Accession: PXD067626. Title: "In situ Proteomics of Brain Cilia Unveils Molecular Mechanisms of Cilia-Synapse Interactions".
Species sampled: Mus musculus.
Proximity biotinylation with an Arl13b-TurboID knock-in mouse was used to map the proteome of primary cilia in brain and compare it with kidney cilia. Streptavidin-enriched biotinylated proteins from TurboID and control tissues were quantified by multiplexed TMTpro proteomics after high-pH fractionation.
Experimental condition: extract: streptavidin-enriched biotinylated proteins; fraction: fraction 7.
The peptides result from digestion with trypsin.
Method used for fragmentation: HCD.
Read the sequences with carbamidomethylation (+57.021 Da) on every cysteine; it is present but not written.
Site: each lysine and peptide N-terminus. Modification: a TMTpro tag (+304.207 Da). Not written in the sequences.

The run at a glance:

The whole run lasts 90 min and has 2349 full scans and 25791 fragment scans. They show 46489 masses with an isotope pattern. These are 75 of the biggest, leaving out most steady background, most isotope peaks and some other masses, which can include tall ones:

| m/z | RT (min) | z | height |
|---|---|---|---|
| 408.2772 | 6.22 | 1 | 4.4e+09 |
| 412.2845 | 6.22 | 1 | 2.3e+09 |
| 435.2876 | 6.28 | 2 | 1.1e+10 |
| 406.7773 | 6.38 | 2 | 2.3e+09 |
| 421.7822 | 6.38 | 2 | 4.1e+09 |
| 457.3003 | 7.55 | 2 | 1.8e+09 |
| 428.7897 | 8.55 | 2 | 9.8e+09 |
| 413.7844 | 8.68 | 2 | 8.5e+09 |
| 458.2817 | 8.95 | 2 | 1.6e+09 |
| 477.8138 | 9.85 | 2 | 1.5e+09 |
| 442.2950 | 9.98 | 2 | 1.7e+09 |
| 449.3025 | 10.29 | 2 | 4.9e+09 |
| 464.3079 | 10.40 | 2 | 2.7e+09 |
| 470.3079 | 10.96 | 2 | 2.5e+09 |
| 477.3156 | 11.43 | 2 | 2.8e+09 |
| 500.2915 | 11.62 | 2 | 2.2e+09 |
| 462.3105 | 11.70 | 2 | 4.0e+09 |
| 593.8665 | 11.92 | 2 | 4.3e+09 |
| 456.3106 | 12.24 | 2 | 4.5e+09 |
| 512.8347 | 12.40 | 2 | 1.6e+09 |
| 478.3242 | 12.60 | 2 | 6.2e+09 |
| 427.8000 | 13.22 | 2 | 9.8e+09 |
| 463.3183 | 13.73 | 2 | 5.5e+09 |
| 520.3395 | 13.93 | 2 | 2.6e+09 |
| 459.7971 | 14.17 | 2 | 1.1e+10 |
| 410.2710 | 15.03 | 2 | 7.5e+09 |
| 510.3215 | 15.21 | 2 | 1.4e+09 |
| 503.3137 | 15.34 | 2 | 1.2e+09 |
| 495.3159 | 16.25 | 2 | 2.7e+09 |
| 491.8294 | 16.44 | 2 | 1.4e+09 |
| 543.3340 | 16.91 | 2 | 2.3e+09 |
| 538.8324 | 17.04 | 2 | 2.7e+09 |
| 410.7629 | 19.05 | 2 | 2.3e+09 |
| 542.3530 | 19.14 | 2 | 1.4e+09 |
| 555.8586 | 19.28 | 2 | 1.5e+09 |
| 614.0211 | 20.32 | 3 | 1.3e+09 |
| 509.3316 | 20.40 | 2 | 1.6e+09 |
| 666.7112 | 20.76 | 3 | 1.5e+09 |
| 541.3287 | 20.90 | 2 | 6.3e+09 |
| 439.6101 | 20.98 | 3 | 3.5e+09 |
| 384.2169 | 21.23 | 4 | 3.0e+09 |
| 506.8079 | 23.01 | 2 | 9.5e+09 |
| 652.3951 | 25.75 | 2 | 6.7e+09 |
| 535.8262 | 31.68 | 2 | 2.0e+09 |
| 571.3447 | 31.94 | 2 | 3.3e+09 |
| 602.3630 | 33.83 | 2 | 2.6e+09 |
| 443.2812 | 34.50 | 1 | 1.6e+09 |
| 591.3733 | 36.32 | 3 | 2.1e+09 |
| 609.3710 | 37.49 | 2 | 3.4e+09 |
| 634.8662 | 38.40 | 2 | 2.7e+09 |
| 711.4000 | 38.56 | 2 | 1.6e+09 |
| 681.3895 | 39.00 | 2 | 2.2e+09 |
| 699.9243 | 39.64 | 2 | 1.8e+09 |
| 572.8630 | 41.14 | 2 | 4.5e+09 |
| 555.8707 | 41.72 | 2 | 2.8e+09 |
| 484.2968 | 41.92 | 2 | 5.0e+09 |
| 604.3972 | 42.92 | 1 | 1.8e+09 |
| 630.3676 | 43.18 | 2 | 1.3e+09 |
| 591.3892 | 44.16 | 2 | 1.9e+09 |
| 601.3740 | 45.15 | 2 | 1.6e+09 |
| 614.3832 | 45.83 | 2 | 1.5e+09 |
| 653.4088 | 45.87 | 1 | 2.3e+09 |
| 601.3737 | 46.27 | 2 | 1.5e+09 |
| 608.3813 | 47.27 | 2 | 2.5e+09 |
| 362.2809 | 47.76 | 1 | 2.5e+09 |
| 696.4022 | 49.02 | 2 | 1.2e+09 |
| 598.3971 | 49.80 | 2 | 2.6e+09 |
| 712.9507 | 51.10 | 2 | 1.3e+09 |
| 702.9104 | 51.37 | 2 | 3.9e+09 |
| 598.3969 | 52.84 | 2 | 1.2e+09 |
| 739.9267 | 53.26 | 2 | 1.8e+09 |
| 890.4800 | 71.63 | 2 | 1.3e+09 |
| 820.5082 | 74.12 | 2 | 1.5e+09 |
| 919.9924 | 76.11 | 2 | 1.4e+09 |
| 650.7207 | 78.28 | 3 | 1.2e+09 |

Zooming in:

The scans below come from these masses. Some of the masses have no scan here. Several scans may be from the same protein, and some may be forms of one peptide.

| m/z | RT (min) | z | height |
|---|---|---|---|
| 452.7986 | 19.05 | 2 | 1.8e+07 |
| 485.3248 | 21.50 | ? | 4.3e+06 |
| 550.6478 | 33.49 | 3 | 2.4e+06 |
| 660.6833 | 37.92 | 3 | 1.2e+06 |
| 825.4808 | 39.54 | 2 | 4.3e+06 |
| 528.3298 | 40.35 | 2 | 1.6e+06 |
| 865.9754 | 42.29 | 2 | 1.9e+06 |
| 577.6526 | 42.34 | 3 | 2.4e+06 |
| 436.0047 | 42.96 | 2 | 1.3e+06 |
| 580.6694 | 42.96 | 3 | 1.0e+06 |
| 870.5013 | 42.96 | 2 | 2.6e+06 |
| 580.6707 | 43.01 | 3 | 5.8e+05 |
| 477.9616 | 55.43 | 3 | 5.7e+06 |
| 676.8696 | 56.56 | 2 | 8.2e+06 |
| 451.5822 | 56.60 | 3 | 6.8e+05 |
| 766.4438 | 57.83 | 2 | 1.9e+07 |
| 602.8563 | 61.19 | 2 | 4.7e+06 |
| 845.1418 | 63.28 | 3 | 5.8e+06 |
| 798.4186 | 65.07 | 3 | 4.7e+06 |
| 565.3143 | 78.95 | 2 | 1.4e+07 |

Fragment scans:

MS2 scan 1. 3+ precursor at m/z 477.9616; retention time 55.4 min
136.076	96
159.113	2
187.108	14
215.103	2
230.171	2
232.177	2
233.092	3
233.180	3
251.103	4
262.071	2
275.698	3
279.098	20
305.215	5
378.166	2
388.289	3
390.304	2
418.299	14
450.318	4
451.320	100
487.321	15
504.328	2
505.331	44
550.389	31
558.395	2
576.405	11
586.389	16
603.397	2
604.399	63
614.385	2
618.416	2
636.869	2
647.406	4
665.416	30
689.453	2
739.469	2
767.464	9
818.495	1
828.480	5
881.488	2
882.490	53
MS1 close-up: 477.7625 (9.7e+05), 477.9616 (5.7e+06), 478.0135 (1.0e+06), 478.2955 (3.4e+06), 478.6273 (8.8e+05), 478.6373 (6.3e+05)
Annotated peaks: y1 +K at 451.320, y2 +V at 550.389, y2++ at 275.698, y3 +D at 665.416, y4 +Y at 828.480, b1 +L at 418.299, b2 +S at 505.331, b3 +V at 604.399, b4 +Y at 767.464, b5 +D at 882.490, y3-H2O at 647.406, b2-H2O at 487.321, b3-H2O at 586.389, a1 at 390.304, a3 at 576.405, a4 at 739.469, int. SV-CO at 159.113, int. SV at 187.108, int. DV at 215.103, int. YD-CO at 251.103, int. YD at 279.098, int. VYD at 378.166, imm(Y) at 136.076, tag ion at 305.215
Candidate sequences:
1. LSVYDVK (95%)

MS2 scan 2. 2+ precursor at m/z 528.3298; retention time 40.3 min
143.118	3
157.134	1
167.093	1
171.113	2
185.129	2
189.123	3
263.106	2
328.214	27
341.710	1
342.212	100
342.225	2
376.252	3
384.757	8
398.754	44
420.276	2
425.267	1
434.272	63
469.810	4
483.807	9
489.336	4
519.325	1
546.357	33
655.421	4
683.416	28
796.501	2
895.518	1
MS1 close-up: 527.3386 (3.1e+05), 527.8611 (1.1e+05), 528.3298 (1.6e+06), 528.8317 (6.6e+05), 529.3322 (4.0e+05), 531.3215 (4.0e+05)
Annotated peaks: y2 +VA at 189.123, b1 +A at 376.252, b2 +L at 489.336, b3 +G at 546.357, b4 +H at 683.416, b4++ at 342.212, b5 +I at 796.501, b5++ at 398.754, b6++ +A at 434.272, b7++ +V at 483.807, y2-H2O at 171.113, b6-H2O++ at 425.267, a4 at 655.421, p-H2O++ at 519.325, int. IA-CO at 157.134, int. IA at 185.129
Candidate sequences:
1. ALGHIAVA (99%)

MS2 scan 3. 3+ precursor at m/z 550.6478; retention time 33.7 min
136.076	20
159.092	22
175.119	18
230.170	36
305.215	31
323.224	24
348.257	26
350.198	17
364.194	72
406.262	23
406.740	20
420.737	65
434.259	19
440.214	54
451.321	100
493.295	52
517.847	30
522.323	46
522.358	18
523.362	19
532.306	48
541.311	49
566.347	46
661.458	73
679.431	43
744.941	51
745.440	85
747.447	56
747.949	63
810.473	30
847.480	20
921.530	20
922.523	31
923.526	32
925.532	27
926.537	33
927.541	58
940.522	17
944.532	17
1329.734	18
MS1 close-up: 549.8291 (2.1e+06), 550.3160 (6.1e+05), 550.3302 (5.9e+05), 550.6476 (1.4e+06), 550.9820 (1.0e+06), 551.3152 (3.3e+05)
Annotated peaks: y1 +K at 451.321, y2 +D at 566.347, y3 +L at 679.431, y4 +M at 810.473, b4++ at 364.194, b5++ +I at 420.737, tag ion at 305.215
Candidate sequences:
1. HNGNIMLDK (99%)

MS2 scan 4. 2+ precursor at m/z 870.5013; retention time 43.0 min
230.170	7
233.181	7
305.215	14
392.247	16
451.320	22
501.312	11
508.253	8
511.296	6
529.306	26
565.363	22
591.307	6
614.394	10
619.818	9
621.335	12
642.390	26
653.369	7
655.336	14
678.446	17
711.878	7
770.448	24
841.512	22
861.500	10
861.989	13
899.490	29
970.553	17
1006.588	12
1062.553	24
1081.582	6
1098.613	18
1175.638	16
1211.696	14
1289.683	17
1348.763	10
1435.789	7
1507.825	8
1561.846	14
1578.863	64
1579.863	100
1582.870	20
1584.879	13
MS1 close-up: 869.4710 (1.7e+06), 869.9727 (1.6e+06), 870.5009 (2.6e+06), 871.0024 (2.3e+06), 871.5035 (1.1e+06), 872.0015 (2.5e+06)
Annotated peaks: y1 +K at 451.320, y2 +N at 565.363, y3 +L at 678.446, y4 +Y at 841.512, y5 +E at 970.553, y6 +Q at 1098.613, y7 +L at 1211.696, y8 +H at 1348.763, b1 +S at 392.247, b2 +H at 529.306, b3 +L at 642.390, b4 +Q at 770.448, b5 +E at 899.490, b6 +Y at 1062.553, b7 +L at 1175.638, b8 +N at 1289.683, y6-NH3 at 1081.582, b2-H2O at 511.296, a2 at 501.312, a3 at 614.394, p-H2O++ at 861.500, p-NH3++ at 861.989, int. HLQE at 508.253, tag ion at 305.215
Candidate sequences:
1. SHLQEYLNK (99%)

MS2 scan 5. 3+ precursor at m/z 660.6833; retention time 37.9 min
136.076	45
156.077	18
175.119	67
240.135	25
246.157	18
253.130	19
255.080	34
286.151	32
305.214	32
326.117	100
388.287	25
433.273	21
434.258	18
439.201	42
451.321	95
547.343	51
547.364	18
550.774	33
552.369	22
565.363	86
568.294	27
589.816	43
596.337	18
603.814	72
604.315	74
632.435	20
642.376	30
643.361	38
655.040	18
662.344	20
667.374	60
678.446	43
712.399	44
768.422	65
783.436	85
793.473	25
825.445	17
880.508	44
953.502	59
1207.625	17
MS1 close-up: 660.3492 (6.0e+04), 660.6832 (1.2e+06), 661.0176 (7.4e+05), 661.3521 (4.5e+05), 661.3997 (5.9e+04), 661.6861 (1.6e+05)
Annotated peaks: y1 +K at 451.321, y2 +N at 565.363, y3 +L at 678.446, y4 +D at 793.473, y5 +S at 880.508, b3 +FSG at 596.337, b4 +A at 667.374, b5 +T at 768.422, b6 +G at 825.445, b7 +Q at 953.502, tag ion at 305.214
Candidate sequences:
1. FSGATGQM(+15.99)SDLNK (99%)

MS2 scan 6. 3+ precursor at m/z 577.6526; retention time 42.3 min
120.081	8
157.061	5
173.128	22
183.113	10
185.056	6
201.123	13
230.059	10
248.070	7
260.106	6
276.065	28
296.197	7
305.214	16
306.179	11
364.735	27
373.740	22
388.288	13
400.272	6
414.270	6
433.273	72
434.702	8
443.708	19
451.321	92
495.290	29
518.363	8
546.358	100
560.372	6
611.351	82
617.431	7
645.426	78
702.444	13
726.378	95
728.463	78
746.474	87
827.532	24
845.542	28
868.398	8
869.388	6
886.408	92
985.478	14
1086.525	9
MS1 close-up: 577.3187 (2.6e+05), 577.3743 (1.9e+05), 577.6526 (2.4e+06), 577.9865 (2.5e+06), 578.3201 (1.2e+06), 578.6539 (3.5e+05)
Annotated peaks: y1 +K at 451.321, y2 +C at 611.351, y2++ at 306.179, y3 +D at 726.378, y4 +C at 886.408, y4++ at 443.708, y5 +V at 985.478, y6 +T at 1086.525, b1 +Q at 433.273, b2 +L at 546.358, b3 +V at 645.426, b4 +T at 746.474, b5 +V at 845.542, y4-H2O at 868.398, y4-NH3 at 869.388, y4-H2O++ at 434.702, b4-H2O at 728.463, b5-H2O at 827.532, a2 at 518.363, a3 at 617.431, int. VT-CO at 173.128, int. VT-H2O at 183.113, int. VT at 201.123, int. CD-CO at 248.070, int. VC at 260.106, int. CD at 276.065, tag ion at 305.214
Candidate sequences:
1. QLVTVCDCK (99%)

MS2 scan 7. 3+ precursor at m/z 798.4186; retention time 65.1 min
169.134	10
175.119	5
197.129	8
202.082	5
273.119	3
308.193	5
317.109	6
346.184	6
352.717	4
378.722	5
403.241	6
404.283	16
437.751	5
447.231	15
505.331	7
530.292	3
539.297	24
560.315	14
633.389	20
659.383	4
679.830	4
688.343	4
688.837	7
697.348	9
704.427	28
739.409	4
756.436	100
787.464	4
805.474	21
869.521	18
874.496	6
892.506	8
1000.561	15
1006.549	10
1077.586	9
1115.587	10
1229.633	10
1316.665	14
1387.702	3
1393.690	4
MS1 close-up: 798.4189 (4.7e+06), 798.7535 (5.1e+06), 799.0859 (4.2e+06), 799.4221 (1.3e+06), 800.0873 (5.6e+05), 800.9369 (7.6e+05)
Annotated peaks: y1 +R at 175.119, y3 +GN at 346.184, y4 +T at 447.231, y5 +I at 560.315, y6 +V at 659.383, y7 +P at 756.436, y7++ at 378.722, y8 +L at 869.521, y9 +M at 1000.561, y10 +D at 1115.587, y11 +N at 1229.633, y12 +S at 1316.665, y13 +A at 1387.702, b1 +V at 404.283, b2 +T at 505.331, b3 +Q at 633.389, b4 +A at 704.427, b5 +T at 805.474, b6 +S at 892.506, b7 +N at 1006.549, b8 +A at 1077.586, b11 +SND at 1393.690, y7-NH3 at 739.409, b5-H2O at 787.464, b6-H2O at 874.496, int. PV-CO at 169.134, int. PV at 197.129, int. SN at 202.082, int. SNA at 273.119, int. SND at 317.109
Candidate sequences:
1. VTQATSNASNDMLPVITGNR (99%)

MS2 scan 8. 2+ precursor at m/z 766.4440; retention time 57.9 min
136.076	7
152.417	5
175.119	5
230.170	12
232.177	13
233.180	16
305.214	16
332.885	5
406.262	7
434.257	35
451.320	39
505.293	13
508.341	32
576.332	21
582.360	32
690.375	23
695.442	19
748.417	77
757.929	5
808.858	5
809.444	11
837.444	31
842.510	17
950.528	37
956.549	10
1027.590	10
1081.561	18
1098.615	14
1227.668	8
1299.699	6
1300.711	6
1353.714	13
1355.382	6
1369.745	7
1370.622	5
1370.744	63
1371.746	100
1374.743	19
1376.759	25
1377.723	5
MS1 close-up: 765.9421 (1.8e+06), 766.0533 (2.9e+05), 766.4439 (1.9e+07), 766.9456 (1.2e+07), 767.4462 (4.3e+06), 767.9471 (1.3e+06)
Annotated peaks: y1 +K at 451.320, y2 +M at 582.360, y3 +I at 695.442, y4 +F at 842.510, y5 +N at 956.549, y6 +A at 1027.590, y7 +A at 1098.615, b1 +E at 434.257, b2 +A at 505.293, b3 +A at 576.332, b4 +N at 690.375, b5 +F at 837.444, b6 +I at 950.528, b7 +M at 1081.561, a1 at 406.262, a5 at 809.444, p-NH3++ at 757.929, tag ion at 305.214
Candidate sequences:
1. EAANFIMK (99%)

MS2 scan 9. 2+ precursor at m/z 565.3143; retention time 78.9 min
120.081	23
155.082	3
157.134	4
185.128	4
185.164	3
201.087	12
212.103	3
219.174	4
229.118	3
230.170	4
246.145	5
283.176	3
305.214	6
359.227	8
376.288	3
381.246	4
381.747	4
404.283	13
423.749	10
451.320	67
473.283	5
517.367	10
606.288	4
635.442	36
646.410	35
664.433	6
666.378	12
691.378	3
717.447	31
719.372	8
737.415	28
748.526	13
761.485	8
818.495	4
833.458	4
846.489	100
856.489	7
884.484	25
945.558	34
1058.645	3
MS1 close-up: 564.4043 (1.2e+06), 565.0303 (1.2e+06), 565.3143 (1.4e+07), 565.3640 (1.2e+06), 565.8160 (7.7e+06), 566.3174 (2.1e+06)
Annotated peaks: y2 +LN at 246.145, b1 +V at 404.283, b3 +FD at 666.378, b4 +A at 737.415, b5 +F at 884.484, y2-NH3 at 229.118, a1 at 376.288, a5 at 856.489, imm(F) at 120.081, tag ion at 305.214
Candidate sequences:
1. VFDAFLN (90%)

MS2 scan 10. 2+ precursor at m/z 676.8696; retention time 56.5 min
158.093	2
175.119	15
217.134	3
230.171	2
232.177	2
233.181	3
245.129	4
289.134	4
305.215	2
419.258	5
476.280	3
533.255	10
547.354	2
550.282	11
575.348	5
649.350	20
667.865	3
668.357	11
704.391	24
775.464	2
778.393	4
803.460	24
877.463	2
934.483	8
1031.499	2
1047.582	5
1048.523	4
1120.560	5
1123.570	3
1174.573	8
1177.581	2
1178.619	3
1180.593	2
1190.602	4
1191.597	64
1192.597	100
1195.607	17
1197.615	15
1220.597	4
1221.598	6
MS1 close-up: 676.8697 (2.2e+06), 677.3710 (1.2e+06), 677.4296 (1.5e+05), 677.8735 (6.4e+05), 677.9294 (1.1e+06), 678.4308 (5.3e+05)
Annotated peaks: y1 +R at 175.119, y4 +PFM at 550.282, y5 +V at 649.350, y6 +E at 778.393, y7 +V at 877.463, y8 +G at 934.483, b1 +N at 419.258, b2 +G at 476.280, b3 +V at 575.348, b4 +E at 704.391, b5 +V at 803.460, b7 +PF at 1047.582, b8 +M at 1178.619, y1-NH3 at 158.093, y2-NH3 at 289.134, y4-NH3 at 533.255, a3 at 547.354, a5 at 775.464, p-H2O++ at 667.865, p-NH3++ at 668.357, tag ion at 305.215
Candidate sequences:
1. NGVEVPFMR (99%)

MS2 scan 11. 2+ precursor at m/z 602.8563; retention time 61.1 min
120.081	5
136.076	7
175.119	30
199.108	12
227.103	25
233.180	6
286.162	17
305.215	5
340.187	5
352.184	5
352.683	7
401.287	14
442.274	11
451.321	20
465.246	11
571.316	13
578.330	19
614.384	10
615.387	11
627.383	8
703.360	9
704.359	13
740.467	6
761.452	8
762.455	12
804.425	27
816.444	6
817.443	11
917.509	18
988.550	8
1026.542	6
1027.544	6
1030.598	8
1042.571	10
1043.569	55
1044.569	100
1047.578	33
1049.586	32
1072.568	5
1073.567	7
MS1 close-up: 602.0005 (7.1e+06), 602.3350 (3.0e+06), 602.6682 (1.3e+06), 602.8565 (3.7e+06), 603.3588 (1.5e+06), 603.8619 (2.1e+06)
Annotated peaks: y1 +R at 175.119, y3 +LL at 401.287, y5 +PE at 627.383, y6 +L at 740.467, b1 +C at 465.246, b2 +L at 578.330, b4 +PE at 804.425, b5 +L at 917.509, b6 +L at 1030.598, int. LPE at 340.187, tag ion at 305.215
Candidate sequences:
1. CLPELLR (95%)

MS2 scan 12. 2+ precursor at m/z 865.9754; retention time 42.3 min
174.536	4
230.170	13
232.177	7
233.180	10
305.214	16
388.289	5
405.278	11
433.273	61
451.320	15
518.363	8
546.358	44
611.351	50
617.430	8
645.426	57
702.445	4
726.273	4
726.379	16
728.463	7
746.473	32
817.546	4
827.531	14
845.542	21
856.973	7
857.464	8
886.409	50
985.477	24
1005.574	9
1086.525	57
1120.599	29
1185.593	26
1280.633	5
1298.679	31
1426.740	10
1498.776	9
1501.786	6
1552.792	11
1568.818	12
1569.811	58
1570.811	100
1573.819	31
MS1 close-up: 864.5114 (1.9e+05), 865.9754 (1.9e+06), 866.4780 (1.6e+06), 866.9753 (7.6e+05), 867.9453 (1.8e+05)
The same neutral mass as scan 6, in a different charge state and at about the same time. Shared peaks include scan 6's b4, b5, y1, y2, y3, y4, y5 and y6.
Annotated peaks: y1 +K at 451.320, y2 +C at 611.351, y3 +D at 726.379, y4 +C at 886.409, y5 +V at 985.477, y6 +T at 1086.525, y7 +V at 1185.593, y8 +L at 1298.679, b1 +Q at 433.273, b2 +L at 546.358, b3 +V at 645.426, b4 +T at 746.473, b5 +V at 845.542, b6 +C at 1005.574, b7 +D at 1120.599, b8 +C at 1280.633, b4-H2O at 728.463, b5-H2O at 827.531, a1 at 405.278, a2 at 518.363, a3 at 617.430, a5 at 817.546, p-H2O++ at 856.973, p-NH3++ at 857.464, tag ion at 305.214
Candidate sequences:
1. QLVTVCDCK (99%)

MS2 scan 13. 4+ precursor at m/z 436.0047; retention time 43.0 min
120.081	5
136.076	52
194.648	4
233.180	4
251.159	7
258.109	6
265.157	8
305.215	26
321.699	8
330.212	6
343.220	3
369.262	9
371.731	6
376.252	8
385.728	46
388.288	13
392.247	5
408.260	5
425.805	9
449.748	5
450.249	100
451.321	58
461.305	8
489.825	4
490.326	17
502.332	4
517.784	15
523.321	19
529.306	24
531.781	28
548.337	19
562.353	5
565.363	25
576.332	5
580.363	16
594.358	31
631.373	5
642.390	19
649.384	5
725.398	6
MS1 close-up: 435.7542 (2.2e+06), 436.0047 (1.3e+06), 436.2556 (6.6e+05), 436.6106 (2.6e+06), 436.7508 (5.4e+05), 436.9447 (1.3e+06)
Annotated peaks: y1 +K at 451.321, y2 +N at 565.363, b1 +S at 392.247, b2 +H at 529.306, b2++ at 265.157, b3 +L at 642.390, b3++ at 321.699, b4++ +Q at 385.728, b5++ +E at 450.249, b6++ +Y at 531.781, y2-NH3 at 548.337, int. QE at 258.109, imm(Y) at 136.076, tag ion at 305.215
Candidate sequences:
1. SHLQEYLNK as its M+1 isotope (99%)

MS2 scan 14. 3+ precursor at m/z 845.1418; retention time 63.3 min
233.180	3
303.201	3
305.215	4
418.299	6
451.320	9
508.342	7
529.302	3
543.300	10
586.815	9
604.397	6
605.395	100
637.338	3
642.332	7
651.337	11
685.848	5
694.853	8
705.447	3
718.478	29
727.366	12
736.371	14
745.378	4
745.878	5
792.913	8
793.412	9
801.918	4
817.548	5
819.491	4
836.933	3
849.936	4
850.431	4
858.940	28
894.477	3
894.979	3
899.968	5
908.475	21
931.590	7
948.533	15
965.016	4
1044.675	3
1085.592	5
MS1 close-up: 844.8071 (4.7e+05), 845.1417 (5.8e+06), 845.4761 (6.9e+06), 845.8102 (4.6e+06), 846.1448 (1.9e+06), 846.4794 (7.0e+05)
Annotated peaks: y1 +K at 451.320, y2 +G at 508.342, y3 +P at 605.395, y3++ at 303.201, y4 +L at 718.478, y5 +V at 817.548, y6 +N at 931.590, y7 +L at 1044.675, b1 +I at 418.299, b3 +SV at 604.397, b4 +T at 705.447, b5 +N at 819.491, b6 +E at 948.533, b7 +H at 1085.592, b7++ at 543.300, b8++ +S at 586.815, b9++ +E at 651.337, b10++ +S at 694.853, b11++ +T at 745.378, b12++ +L at 801.918, b13++ +N at 858.940, b14++ +V at 908.475, b15++ +L at 965.016, b9-H2O++ at 642.332, b10-H2O++ at 685.848, b11-H2O++ at 736.371, b12-H2O++ at 792.913, b12-NH3++ at 793.412, b13-H2O++ at 849.936, b13-NH3++ at 850.431, b14-NH3++ at 899.968, tag ion at 305.215, b11++ isotope at 745.878
Candidate sequences:
1. ISVTNEHSESTLNVLPGK (99%)

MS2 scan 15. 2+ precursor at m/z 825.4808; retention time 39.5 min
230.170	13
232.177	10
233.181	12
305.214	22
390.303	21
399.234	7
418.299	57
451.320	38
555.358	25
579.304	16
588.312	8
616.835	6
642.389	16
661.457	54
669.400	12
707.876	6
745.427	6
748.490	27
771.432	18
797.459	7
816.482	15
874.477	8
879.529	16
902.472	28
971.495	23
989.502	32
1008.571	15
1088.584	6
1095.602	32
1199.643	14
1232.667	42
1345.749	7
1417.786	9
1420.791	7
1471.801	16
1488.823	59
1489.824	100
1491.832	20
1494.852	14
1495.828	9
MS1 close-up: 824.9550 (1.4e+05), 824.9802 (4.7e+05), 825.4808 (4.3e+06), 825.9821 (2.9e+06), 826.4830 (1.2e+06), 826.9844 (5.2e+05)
Annotated peaks: y1 +K at 451.320, y3 +PL at 661.457, y4 +S at 748.490, y5 +M at 879.529, y6 +E at 1008.571, y7 +S at 1095.602, y8 +H at 1232.667, y8++ at 616.835, b1 +I at 418.299, b2 +H at 555.358, b3 +S at 642.389, b4 +E at 771.432, b5 +M at 902.472, b6 +S at 989.502, b8 +PL at 1199.643, b6-H2O at 971.495, a1 at 390.303, a5 at 874.477, p-H2O++ at 816.482, tag ion at 305.214
Candidate sequences:
1. IHSEMSPLK (99%)

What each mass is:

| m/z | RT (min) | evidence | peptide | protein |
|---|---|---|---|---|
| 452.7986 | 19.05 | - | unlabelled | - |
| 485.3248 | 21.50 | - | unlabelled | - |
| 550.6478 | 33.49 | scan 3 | HNGNIMLDK | Pi4ka |
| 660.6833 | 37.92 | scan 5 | FSGATGQM(+15.99)SDLNK | Pi4ka |
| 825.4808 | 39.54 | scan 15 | IHSEMSPLK | Pi4ka |
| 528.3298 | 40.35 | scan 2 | ALGHIAVA | Pi4ka |
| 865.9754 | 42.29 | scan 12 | QLVTVCDCK | Inpp4a |
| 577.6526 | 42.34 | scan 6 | QLVTVCDCK | Inpp4a |
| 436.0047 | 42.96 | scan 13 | SHLQEYLNK as its M+1 isotope | Pi4ka |
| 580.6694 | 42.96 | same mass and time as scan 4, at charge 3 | SHLQEYLNK | Pi4ka |
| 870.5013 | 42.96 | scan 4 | SHLQEYLNK | Pi4ka |
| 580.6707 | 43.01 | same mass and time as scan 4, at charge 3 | SHLQEYLNK | Pi4ka |
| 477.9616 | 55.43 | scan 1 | LSVYDVK | Inpp4a |
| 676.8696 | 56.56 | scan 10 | NGVEVPFMR | Pi4ka |
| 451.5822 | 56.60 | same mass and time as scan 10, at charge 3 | NGVEVPFMR | Pi4ka |
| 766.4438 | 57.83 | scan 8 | EAANFIMK | Pi4ka |
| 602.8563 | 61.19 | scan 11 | CLPELLR | Inpp4a (or a close relative) |
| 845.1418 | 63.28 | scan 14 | ISVTNEHSESTLNVLPGK | Pi4ka |
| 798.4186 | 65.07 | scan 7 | VTQATSNASNDMLPVITGNR | a variant or close relative of Inpp4a |
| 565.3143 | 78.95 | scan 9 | VFDAFLN | Pi4ka |

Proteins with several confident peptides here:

- Scans 1, 6, 7, 11 and 12: 4 peptides of Inositol polyphosphate-4-phosphatase type I A (Inpp4a, Q9EPW0) or of its close relatives.
- Scans 2, 3, 4, 5, 8, 9, 10, 13, 14 and 15: 9 peptides of Phosphatidylinositol 4-kinase alpha (Pi4ka, E9Q3L2). These scans cover residues 427-435, 541-558, 622-629, 946-952, 1081-1089, 1162-1174, 1245-1253, 1962-1970 and 2072-2079 of its 2105 residues.